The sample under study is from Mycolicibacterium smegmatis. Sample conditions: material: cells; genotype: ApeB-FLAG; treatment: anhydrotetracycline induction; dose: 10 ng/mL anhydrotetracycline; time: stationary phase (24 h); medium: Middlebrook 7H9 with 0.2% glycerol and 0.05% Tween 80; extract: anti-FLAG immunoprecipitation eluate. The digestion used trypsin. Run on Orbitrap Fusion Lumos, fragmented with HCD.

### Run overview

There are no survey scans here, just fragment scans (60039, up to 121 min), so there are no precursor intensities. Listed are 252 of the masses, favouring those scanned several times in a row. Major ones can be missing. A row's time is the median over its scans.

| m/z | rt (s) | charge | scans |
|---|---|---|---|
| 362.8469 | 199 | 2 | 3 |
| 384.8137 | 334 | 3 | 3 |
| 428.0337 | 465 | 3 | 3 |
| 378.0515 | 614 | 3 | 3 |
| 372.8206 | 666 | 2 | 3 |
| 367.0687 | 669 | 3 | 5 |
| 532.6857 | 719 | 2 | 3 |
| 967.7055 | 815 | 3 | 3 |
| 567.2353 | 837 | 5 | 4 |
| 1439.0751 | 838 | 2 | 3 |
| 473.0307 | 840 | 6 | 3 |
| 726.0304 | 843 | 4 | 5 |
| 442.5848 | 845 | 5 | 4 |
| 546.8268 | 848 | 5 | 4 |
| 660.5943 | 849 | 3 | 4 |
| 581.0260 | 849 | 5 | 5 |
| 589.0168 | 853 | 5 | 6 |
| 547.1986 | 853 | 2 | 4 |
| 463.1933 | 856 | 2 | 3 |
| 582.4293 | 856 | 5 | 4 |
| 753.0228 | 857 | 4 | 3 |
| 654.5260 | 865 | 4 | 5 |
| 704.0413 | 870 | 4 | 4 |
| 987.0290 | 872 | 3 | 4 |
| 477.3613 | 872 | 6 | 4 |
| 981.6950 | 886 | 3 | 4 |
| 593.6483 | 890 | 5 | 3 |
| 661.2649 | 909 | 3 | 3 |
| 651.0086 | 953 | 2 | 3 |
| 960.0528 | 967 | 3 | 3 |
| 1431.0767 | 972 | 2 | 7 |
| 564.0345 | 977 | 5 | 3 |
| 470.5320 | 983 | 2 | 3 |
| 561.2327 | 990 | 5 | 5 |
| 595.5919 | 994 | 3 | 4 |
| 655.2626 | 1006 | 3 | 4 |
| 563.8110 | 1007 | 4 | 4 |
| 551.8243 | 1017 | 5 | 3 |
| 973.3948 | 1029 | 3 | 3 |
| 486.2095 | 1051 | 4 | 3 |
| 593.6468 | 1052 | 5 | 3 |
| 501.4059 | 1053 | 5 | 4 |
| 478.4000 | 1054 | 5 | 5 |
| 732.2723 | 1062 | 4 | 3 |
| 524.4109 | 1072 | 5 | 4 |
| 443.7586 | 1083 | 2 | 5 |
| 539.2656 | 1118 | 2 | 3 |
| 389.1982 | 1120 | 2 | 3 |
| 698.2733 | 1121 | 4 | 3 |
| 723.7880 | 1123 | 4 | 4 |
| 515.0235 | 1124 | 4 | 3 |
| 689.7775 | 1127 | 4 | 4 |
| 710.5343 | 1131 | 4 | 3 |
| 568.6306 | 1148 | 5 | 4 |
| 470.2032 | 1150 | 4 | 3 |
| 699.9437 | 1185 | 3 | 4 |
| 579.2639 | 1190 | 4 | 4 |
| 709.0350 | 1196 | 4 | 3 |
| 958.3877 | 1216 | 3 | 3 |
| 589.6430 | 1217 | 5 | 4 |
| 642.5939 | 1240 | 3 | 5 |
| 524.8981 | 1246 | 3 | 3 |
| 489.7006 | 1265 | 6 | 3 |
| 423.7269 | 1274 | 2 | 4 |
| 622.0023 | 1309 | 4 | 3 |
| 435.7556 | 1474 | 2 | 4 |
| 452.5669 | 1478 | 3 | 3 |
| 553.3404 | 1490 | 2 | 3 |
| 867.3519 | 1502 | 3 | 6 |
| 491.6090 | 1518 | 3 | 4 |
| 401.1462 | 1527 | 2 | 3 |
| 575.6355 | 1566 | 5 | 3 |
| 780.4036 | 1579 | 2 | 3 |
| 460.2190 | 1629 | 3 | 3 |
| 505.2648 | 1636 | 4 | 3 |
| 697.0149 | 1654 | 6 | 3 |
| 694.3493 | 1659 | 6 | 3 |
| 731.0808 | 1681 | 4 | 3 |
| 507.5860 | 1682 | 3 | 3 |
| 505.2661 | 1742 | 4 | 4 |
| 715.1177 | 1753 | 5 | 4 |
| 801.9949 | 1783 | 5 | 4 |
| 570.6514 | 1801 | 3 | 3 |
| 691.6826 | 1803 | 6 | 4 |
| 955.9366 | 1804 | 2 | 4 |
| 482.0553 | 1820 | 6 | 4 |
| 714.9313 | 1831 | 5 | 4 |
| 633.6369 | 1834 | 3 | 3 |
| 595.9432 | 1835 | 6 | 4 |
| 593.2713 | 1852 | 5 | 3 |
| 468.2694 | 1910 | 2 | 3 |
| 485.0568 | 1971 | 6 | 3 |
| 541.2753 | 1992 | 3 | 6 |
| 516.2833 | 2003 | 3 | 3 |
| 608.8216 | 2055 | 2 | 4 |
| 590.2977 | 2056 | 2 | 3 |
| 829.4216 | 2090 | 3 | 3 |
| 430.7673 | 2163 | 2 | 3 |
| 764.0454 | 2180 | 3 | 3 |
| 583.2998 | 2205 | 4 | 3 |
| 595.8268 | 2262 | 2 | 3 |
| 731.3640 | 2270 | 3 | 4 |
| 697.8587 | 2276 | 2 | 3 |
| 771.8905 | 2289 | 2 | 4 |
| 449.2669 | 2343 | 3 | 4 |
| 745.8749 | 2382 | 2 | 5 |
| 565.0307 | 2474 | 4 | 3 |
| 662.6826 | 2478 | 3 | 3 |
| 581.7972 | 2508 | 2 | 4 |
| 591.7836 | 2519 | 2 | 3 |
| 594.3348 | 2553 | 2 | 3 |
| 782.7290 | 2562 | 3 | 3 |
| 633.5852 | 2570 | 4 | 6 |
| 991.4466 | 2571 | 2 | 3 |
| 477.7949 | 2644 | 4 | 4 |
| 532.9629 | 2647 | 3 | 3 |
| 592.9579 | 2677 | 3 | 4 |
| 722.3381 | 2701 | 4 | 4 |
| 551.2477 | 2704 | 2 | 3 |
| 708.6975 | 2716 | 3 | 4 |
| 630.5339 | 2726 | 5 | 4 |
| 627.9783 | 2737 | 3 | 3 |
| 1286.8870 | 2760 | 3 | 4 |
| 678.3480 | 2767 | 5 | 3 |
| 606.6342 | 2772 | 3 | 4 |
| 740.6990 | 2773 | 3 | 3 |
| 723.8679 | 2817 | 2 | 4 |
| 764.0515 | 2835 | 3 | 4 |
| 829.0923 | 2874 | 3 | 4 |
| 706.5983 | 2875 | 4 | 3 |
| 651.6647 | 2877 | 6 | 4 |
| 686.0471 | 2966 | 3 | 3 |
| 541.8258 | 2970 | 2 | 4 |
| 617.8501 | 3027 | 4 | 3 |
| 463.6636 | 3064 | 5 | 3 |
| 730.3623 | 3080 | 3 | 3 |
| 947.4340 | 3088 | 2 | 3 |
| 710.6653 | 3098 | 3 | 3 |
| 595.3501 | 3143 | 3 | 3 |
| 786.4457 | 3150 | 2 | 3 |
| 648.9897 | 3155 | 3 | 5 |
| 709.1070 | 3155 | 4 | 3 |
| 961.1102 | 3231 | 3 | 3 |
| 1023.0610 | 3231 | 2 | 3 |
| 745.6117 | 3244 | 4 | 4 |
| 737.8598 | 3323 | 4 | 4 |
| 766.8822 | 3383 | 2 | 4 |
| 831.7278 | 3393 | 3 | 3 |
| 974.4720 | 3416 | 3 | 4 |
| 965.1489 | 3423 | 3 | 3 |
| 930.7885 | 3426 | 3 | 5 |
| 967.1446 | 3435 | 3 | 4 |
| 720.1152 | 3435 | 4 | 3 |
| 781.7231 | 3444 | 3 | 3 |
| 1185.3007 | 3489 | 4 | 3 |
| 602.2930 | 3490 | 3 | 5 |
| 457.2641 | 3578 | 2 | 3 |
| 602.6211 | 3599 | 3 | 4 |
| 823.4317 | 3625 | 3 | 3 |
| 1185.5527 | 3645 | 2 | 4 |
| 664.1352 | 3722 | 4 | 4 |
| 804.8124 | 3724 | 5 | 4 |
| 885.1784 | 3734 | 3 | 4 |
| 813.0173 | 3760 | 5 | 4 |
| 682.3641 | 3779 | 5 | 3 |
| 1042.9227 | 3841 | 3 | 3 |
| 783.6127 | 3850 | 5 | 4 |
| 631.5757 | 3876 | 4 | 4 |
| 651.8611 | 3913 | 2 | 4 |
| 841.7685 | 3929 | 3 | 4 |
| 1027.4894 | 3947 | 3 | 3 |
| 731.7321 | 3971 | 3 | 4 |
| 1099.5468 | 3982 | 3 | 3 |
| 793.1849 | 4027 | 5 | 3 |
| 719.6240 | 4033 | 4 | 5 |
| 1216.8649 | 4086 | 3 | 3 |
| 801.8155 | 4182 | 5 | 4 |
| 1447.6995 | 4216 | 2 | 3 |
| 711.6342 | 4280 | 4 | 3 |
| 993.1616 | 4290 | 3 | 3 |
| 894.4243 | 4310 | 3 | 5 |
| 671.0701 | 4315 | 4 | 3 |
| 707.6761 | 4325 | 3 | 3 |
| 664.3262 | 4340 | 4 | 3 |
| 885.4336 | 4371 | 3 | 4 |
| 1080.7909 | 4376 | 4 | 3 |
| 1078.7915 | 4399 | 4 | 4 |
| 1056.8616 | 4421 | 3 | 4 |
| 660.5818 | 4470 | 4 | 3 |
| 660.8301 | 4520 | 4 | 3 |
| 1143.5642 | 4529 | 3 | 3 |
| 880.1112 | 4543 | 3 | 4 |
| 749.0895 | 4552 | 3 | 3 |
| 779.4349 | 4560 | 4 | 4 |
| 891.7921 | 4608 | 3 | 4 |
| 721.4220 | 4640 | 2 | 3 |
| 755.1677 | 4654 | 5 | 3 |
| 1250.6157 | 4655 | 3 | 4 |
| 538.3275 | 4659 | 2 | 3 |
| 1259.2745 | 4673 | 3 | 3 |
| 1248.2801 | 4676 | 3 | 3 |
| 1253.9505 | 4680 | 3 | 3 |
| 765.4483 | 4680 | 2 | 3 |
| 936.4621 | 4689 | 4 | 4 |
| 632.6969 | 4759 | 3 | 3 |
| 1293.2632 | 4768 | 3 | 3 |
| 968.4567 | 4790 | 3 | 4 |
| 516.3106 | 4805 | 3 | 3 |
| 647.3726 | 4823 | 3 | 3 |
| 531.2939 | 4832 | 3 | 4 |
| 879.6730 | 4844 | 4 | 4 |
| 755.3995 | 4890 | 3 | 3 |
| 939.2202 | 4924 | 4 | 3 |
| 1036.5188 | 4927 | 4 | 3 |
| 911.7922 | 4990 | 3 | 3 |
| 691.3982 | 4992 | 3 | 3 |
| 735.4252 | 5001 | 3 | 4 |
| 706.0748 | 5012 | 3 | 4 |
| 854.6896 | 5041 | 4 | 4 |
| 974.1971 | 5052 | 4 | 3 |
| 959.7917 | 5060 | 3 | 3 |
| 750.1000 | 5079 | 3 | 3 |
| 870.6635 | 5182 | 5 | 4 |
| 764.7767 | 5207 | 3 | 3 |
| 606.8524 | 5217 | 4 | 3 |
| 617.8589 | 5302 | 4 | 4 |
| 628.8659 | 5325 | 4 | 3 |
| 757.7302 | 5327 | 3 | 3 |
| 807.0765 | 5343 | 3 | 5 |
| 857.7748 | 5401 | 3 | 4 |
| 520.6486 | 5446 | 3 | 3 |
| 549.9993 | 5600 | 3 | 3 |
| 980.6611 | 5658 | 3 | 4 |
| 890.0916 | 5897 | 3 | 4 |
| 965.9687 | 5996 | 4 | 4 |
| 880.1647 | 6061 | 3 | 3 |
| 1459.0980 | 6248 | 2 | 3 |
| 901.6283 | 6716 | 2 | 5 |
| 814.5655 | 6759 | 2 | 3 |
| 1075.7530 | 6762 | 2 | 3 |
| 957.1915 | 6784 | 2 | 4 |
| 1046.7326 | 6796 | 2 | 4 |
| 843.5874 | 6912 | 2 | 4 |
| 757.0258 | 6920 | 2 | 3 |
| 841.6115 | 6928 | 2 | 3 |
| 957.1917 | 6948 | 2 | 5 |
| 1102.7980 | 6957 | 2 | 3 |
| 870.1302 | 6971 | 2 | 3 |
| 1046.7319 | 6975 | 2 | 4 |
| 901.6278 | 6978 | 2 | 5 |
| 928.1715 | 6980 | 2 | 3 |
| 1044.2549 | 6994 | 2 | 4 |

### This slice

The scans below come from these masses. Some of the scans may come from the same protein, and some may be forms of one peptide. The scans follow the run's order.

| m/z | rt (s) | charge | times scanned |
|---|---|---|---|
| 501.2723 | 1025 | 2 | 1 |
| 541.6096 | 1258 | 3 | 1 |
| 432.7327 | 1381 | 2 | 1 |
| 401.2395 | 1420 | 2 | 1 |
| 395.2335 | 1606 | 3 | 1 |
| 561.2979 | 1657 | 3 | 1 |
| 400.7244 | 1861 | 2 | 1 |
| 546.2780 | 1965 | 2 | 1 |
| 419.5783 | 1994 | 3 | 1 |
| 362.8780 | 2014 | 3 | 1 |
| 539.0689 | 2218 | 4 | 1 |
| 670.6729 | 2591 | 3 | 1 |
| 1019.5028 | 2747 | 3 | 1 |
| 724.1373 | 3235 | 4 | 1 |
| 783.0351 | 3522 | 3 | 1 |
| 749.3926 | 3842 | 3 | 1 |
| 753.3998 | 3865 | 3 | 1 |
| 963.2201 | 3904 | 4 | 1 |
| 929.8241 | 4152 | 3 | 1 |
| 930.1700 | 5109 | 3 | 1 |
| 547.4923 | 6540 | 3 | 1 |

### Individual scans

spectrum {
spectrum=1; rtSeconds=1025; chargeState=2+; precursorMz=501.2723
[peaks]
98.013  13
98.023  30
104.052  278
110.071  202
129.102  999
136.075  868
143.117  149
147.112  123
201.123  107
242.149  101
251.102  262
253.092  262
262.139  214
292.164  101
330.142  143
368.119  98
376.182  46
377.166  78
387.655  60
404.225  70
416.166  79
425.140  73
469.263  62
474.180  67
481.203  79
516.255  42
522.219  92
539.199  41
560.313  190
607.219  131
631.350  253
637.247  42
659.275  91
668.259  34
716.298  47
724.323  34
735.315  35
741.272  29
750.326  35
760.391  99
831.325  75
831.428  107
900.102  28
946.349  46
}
Potential peptides:
- GLAEAGVTQR [secure]
Source protein: Diglucosylglycerate octanoyltransferase (octT, A0R109)
Fragment assignments: 631.35 y6; 560.31 y5; 143.12 a2; 831.43 y8; 242.15 b3; 760.39 y7; 404.23 y3

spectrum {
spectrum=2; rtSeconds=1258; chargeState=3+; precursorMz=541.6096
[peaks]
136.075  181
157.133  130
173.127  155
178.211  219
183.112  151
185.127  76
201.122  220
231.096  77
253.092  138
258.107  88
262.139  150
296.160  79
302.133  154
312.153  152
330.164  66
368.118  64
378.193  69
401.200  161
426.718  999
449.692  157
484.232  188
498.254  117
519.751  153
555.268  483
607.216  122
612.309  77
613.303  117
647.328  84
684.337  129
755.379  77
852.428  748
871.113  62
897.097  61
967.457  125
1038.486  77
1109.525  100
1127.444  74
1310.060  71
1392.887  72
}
Potential peptides:
- VTEAIAADPAADHSVR [secure]
Source protein: Transcriptional regulator, AraC family with amidase-like domain protein (MSMEI_3407, I7FEJ3)
Fragment assignments: 426.72 y8(2+); 852.43 y8; 555.27 y11(2+); 201.12 b2; 484.23 y9(2+); 401.20 b4; 173.13 a2; 302.13 internal TEA; 519.75 y10(2+); 312.15 b3-18; 183.11 b2-18; 253.09 internal DH; 157.13 internal AI-28; 684.34 y6; 967.46 y9; 613.30 y5; 1109.53 y11; 258.11 internal AAD; 647.33 y13(2+); 755.38 y7; 231.10 internal TE; 1038.49 y10; 185.13 internal AI; 378.19 y7(2+); 330.16 b3

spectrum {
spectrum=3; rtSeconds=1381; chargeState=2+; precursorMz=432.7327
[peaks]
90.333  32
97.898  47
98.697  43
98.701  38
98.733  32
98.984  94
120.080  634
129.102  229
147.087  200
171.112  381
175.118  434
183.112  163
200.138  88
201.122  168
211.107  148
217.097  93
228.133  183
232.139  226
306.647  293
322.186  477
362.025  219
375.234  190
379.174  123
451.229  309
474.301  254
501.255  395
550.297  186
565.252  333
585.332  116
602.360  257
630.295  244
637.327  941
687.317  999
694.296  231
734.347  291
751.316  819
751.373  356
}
Potential peptides:
- INSVEFR [secure]
Source protein: Bacterial membrane flanked domain protein (MSMEG_1818, A0QTF0)
Fragment assignments: 637.33 y5; 120.08 Imm-F; 322.19 y2; 175.12 y1; 751.37 y6; 451.23 y3; 734.35 y6-17; 550.30 y4; 228.13 b2; 211.11 b2-17; 200.14 a2

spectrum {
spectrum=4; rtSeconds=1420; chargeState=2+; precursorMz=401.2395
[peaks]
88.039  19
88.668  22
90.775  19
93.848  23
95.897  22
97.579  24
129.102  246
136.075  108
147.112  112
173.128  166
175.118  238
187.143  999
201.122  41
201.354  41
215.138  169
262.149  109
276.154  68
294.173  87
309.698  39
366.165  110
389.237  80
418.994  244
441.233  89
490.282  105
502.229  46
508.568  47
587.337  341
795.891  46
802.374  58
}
Potential peptides:
- TLPTELK [probable]
Source protein: Hydroxymethylglutaryl-CoA lyase (MSMEG_2024, A0QTZ8)
Fragment assignments: 187.14 a2; 587.34 y5; 129.10 y1-18; 215.14 b2; 147.11 y1; 490.28 y4; 441.23 internal LPTE; 294.17 y5(2+); 389.24 y3

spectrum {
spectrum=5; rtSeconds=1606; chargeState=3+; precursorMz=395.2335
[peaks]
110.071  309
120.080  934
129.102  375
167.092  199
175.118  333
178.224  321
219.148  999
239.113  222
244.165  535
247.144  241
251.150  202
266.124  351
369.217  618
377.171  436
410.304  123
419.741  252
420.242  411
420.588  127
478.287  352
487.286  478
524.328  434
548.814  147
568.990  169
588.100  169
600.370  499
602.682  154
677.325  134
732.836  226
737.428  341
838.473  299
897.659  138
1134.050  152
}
Potential peptides:
- VFVTHLGVSPK [secure]
Source protein: Transcriptional regulator, AraC family with amidase-like domain protein (MSMEI_3407, I7FEJ3)
Fragment assignments: 219.15 a2; 120.08 Imm-F; 369.22 y7(2+); 244.17 y2; 600.37 y6; 487.29 y5; 129.10 y1-18; 737.43 y7; 110.07 Imm-H; 838.47 y8; 419.74 y8(2+); 247.14 b2; 239.11 internal TH; 251.15 internal HL

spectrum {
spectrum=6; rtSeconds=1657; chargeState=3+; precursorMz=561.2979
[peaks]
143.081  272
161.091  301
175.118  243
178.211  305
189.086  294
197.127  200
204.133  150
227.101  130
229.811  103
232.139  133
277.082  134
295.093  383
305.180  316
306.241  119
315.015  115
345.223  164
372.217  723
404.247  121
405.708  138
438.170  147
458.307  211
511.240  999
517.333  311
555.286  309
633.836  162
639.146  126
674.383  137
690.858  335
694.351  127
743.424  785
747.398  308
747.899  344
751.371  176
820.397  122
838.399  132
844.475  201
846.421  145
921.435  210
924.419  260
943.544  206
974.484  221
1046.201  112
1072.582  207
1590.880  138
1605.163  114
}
Potential peptides:
- STINGHEVTPELVTGK [secure]
Source protein: Uncharacterized protein (MSMEI_3764, I7G3R2)
Fragment assignments: 743.42 y7; 372.22 y7(2+); 747.90 y14(2+) isotope; 690.86 y13(2+); 305.18 y3; 517.33 y5; 555.29 precursor-18(3+); 747.40 y14(2+); 161.09 a2; 189.09 b2; 921.44 b9-18; 1072.58 y10; 943.54 y9; 844.48 y8; 633.84 y12(2+); 204.13 y2; 438.17 internal NGHE; 838.40 b8; 227.10 internal PE; 820.40 b8-18; 404.25 y4

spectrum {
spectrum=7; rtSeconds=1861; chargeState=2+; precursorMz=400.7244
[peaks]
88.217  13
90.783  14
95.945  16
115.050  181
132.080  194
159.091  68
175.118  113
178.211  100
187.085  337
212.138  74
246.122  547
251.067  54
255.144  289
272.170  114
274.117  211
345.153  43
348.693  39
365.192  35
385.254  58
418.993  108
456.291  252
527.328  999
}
Potential peptides:
- SWAALPR [secure]
Source protein: Diglucosylglycerate octanoyltransferase (octT, A0R109)
Fragment assignments: 527.33 y5; 246.12 a2; 255.14 y2-17; 456.29 y4; 274.12 b2; 272.17 y2; 175.12 y1; 159.09 Imm-W; 385.25 y3; 345.15 b3; 348.69 y6-17(2+)

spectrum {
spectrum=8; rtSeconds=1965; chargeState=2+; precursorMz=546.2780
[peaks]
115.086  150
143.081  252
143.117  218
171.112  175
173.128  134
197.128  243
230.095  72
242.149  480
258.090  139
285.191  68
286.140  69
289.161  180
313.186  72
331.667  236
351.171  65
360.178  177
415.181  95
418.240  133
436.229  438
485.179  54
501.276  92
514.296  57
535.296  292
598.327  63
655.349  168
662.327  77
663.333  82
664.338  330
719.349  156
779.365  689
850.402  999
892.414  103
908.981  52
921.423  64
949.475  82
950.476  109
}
Potential peptides:
- AAVADEVFGGR [secure]
Source protein: Diglucosylglycerate octanoyltransferase (octT, A0R109)
Fragment assignments: 850.40 y8; 779.37 y7; 242.15 b3; 436.23 y4; 664.34 y6; 535.30 y5; 143.08 b2; 143.12 internal AV-28; 289.16 y3; 171.11 internal AV; 115.09 a2; 415.18 internal VADE; 949.48 y9; 313.19 b4; 286.14 internal VAD; 285.19 a4

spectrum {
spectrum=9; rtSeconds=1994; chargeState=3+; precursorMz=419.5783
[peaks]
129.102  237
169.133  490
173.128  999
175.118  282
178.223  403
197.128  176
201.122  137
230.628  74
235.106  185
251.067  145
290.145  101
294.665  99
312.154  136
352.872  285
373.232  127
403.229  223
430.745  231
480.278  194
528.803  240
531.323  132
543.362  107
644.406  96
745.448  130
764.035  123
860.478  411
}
Potential peptides:
- SLPVDTLKIDR [secure]
Source protein: Sensory box/response regulator (MSMEI_2145, I7FAM6)
Fragment assignments: 173.13 a2; 169.13 internal PV-28; 860.48 y7; 352.87 y9(3+); 175.12 y1; 528.80 y9(2+); 430.75 y7(2+); 403.23 y3; 480.28 y8(2+); 197.13 internal PV; 201.12 b2; 312.15 internal PVD; 531.32 y4; 745.45 y6; 373.23 y6(2+); 290.15 y2; 644.41 y5

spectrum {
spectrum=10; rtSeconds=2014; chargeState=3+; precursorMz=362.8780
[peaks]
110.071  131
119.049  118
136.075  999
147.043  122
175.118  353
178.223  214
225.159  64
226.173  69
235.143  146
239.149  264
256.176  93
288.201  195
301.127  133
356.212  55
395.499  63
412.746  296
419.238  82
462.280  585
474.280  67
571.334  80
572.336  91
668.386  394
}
Potential peptides:
- YVRPPWLR [secure]
Source protein: Diglucosylglycerate octanoyltransferase (octT, A0R109)
Fragment assignments: 136.08 Imm-Y; 462.28 y7(2+); 668.39 y5; 175.12 y1; 412.75 y6(2+); 288.20 y2; 235.14 a2; 256.18 internal VR; 419.24 b3; 571.33 y4; 474.28 y3

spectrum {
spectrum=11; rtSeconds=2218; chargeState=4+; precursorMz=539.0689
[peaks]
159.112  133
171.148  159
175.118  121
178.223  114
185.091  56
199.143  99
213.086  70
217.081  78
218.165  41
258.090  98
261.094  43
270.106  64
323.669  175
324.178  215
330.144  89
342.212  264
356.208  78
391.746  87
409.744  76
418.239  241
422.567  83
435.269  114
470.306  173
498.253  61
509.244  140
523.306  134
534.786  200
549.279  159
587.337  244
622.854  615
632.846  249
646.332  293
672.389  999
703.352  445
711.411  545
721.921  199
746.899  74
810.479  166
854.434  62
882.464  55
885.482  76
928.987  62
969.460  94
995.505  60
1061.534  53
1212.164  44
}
Potential peptides:
- LLRDNVVVAQNLTVSSLRR [probable]
Source protein: Translation initiation factor IF-2 (infB, I7FJV9)
Fragment assignments: 672.39 y12(2+); 622.85 y11(2+); 711.41 b6; 587.34 y10(2+); 721.92 y13(2+); 810.48 b7; 171.15 internal VV-28; 523.31 y9(2+); 175.12 y1; 199.14 internal VV; 356.21 b6(2+); 409.74 y7(2+)
Likely interfering peptide: ADLPC[+57.0215]GSTIGPMTAAR (3+), giving 418.24 y4; 549.28 y5; 646.33 y6; 703.35 y7; 1061.53 y11

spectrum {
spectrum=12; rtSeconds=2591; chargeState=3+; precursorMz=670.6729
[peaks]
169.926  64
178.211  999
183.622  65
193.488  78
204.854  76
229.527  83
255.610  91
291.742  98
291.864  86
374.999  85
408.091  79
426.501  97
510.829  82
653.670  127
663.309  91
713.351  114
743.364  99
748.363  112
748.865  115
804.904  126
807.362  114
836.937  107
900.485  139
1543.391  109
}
Potential peptides:
- AATGTLAVDEDAHVWNLAR [uncertain]
Source protein: Transcriptional regulator (MSMEG_6421, A0R646), if the peptide is right
Fragment assignments: 804.90 y14(2+); 748.87 y13(2+) isotope; 748.36 y13(2+); 663.31 y11(2+)

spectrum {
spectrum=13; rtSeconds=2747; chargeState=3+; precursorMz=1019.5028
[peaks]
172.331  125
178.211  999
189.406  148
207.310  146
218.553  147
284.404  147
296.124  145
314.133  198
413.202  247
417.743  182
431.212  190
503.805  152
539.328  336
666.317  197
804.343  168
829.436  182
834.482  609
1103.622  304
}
Potential peptides:
- [+42.0106]-TSTVNPQSAQADSAPSPANSPATPPTPPGLR [uncertain]
Source protein: Xylose transport system permease protein XylH (MSMEG_1706, A0QT44), if the peptide is right
Fragment assignments: 834.48 y8; 539.33 y5; 1103.62 y11; 413.20 b4-18; 314.13 b3-18; 431.21 b4; 417.74 y8(2+)

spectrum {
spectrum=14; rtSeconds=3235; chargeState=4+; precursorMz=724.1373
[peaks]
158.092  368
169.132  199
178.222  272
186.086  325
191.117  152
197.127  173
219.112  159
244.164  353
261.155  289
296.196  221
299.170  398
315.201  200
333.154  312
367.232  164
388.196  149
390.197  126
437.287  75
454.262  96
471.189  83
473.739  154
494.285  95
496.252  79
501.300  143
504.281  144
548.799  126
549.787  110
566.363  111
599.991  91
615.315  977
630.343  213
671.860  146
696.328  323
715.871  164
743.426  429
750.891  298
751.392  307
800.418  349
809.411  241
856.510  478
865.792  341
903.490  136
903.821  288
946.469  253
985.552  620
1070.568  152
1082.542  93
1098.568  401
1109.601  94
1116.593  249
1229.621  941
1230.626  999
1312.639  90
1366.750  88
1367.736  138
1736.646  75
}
Potential peptides:
- NAIDFNRPGIPVVASLPSVHIAETYGR [probable]
Source protein: Diglucosylglycerate octanoyltransferase (octT, A0R109)
Fragment assignments: 1230.63 y11 isotope; 615.32 y11(2+); 1229.62 y11; 1098.57 b10; 299.17 b3; 158.09 a2; 800.42 y15(2+); 865.79 y24(3+); 186.09 b2; 696.33 y6; 751.39 y14(2+) isotope; 750.89 y14(2+); 903.82 y25(3+) isotope; 946.47 y8; 809.41 y7; 296.20 internal PVV; 169.13 internal PV-28; 197.13 internal PV; 367.23 internal GIPV; 473.74 y8(2+); 1070.57 a10; 671.86 y12(2+); 903.49 y25(3+); 549.79 b10(2+); 454.26 internal PVVAS; 496.25 y4

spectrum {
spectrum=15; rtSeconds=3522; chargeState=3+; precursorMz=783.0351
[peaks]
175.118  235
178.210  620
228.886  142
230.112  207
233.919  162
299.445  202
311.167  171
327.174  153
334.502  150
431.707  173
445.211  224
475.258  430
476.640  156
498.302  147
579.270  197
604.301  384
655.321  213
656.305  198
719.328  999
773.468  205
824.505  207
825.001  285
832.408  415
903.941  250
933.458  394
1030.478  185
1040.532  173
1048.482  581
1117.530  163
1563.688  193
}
Potential peptides:
- QTVVNMFSYTQDTIDESVNR [probable]
Source protein: Conserved hypothetical mce associated alanine and valine rich protein (MSMEI_5734, I7FTG2)
Fragment assignments: 719.33 y6; 1048.48 y9; 475.26 y4; 832.41 y7; 933.46 y8; 604.30 y5; 175.12 y1; 655.32 b6-18; 230.11 b2; 656.31 b6-17; 1030.48 y9-18; 311.17 b3-18

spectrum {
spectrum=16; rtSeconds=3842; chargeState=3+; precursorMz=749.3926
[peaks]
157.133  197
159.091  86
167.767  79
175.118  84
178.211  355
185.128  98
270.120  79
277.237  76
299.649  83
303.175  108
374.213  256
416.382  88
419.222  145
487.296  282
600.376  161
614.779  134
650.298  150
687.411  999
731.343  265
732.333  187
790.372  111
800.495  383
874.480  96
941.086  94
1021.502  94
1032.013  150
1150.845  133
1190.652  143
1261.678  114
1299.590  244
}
Potential peptides:
- AINDYLGHTAGDAFISILAQR [secure]
Source protein: Sensory box/response regulator (MSMEI_2145, I7FAM6)
Fragment assignments: 687.41 y6; 800.50 y7; 487.30 y4; 374.21 y3; 1299.59 b13; 157.13 a2; 600.38 y5; 650.30 b13(2+); 1190.65 y11; 614.78 b12(2+); 1261.68 y12; 303.18 y2; 185.13 b2; 175.12 y1

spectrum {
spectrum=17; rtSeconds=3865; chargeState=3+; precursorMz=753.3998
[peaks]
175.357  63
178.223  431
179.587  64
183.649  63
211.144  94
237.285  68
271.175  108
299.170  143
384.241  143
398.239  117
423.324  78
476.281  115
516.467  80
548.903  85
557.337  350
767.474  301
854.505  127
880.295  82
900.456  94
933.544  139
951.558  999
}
Potential peptides:
- AGAVVFATSGMDSLPSPLPTALR [probable]
Source protein: Diglucosylglycerate octanoyltransferase (octT, A0R109)
Fragment assignments: 951.56 y9; 557.34 y5; 767.47 y7; 299.17 b4; 384.24 y7(2+); 933.54 y9-18; 854.51 y8; 398.24 b5; 476.28 y9(2+); 271.18 y2-17; 211.14 internal LP

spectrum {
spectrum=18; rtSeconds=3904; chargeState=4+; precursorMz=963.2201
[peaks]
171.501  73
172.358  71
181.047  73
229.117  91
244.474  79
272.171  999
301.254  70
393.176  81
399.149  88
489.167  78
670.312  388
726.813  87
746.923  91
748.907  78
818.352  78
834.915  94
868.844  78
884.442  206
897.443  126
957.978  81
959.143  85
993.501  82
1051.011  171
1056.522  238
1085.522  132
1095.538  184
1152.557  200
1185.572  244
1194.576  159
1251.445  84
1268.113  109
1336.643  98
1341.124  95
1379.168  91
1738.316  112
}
Potential peptides:
- SSETSSESTGHRPVLLVFADSLSYFGPTGGLPADDPR [probable]
Source protein: Diglucosylglycerate octanoyltransferase (octT, A0R109)
Fragment assignments: 272.17 y2; 670.31 y6; 1185.57 b23-18(2+); 884.44 b17(2+); 1152.56 y12; 1095.54 y11; 1051.01 b20(2+); 1194.58 b23(2+); 1085.52 b21-18(2+); 897.44 y9; 1341.12 b25-17(2+); 834.92 b16(2+); 399.15 internal PADD; 993.50 b19(2+); 957.98 b18(2+)

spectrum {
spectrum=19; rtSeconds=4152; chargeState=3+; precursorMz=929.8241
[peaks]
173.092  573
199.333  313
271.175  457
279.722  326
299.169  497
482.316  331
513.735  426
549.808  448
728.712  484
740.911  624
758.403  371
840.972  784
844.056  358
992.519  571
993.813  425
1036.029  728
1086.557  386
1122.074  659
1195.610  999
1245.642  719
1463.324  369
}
Potential peptides:
- AGAVVFATSGMDSLPSPLPTALREMIR [probable]
Source protein: Diglucosylglycerate octanoyltransferase (octT, A0R109)
Fragment assignments: 1195.61 y22(2+); 840.97 y15(2+); 1036.03 y19(2+); 1122.07 y21(2+); 740.91 y13(2+); 173.09 internal AT; 992.52 y18(2+); 299.17 b4; 271.18 y2-17; 1086.56 y20(2+)

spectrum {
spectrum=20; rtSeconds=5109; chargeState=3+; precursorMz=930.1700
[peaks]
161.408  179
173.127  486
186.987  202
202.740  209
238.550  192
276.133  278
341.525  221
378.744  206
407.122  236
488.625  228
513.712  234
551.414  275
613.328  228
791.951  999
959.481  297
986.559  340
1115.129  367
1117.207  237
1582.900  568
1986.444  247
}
Potential peptides: none found

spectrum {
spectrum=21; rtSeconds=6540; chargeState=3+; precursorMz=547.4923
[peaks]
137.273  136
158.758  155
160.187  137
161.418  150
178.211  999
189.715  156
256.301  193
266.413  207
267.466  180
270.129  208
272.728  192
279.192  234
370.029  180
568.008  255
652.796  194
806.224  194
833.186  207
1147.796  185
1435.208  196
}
Potential peptides: unassigned

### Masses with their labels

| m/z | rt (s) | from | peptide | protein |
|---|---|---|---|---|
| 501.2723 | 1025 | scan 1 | GLAEAGVTQR | octT |
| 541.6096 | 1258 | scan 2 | VTEAIAADPAADHSVR | Transcriptional regulator, AraC family with amidase-like domain protein (I7FEJ3) |
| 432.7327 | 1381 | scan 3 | INSVEFR | Bacterial membrane flanked domain protein (A0QTF0) |
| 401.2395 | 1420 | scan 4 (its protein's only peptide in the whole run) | TLPTELK | Hydroxymethylglutaryl-CoA lyase (A0QTZ8) (rests on one peptide) |
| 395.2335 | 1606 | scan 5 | VFVTHLGVSPK | Transcriptional regulator, AraC family with amidase-like domain protein (I7FEJ3) |
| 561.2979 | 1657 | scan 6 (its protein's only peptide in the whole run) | STINGHEVTPELVTGK | Uncharacterized protein (I7G3R2) (rests on one peptide) |
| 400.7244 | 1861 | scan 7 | SWAALPR | octT |
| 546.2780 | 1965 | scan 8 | AAVADEVFGGR | octT |
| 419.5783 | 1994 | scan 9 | SLPVDTLKIDR | Sensory box/response regulator (I7FAM6) |
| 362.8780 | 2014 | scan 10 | YVRPPWLR | octT |
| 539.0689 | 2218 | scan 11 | LLRDNVVVAQNLTVSSLRR | infB |
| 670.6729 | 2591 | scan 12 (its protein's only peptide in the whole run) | AATGTLAVDEDAHVWNLAR (uncertain) | Transcriptional regulator (A0R646), if the peptide is right (rests on one peptide) |
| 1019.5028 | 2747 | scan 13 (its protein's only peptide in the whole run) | [+42.0106]-TSTVNPQSAQADSAPSPANSPATPPTPPGLR (uncertain) | Xylose transport system permease protein XylH (A0QT44), if the peptide is right (rests on one peptide) |
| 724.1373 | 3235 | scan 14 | NAIDFNRPGIPVVASLPSVHIAETYGR | octT |
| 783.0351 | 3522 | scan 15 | QTVVNMFSYTQDTIDESVNR | Conserved hypothetical mce associated alanine and valine rich protein (I7FTG2) |
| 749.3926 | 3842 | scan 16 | AINDYLGHTAGDAFISILAQR | Sensory box/response regulator (I7FAM6) |
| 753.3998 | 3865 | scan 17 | AGAVVFATSGMDSLPSPLPTALR | octT |
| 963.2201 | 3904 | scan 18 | SSETSSESTGHRPVLLVFADSLSYFGPTGGLPADDPR | octT |
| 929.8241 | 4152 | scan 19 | AGAVVFATSGMDSLPSPLPTALREMIR | octT |
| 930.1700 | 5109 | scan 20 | unknown | - |
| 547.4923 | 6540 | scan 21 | unknown | - |

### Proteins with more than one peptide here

- Scans 1, 7, 8, 10, 14, 17, 18 and 19: 8 peptides of Diglucosylglycerate octanoyltransferase (octT, A0R109). These scans cover residues 2-38, 75-116, 152-178, 206-216 and 239-248 of its 252 residues.
- Scans 2 and 5: 2 peptides of Transcriptional regulator, AraC family with amidase-like domain protein (MSMEI_3407, I7FEJ3). These scans cover residues 251-266 and 331-341 of its 353 residues.
- Scans 9 and 16: 2 peptides of Sensory box/response regulator (MSMEI_2145, I7FAM6). These scans cover residues 221-241 and 520-530 of its 615 residues.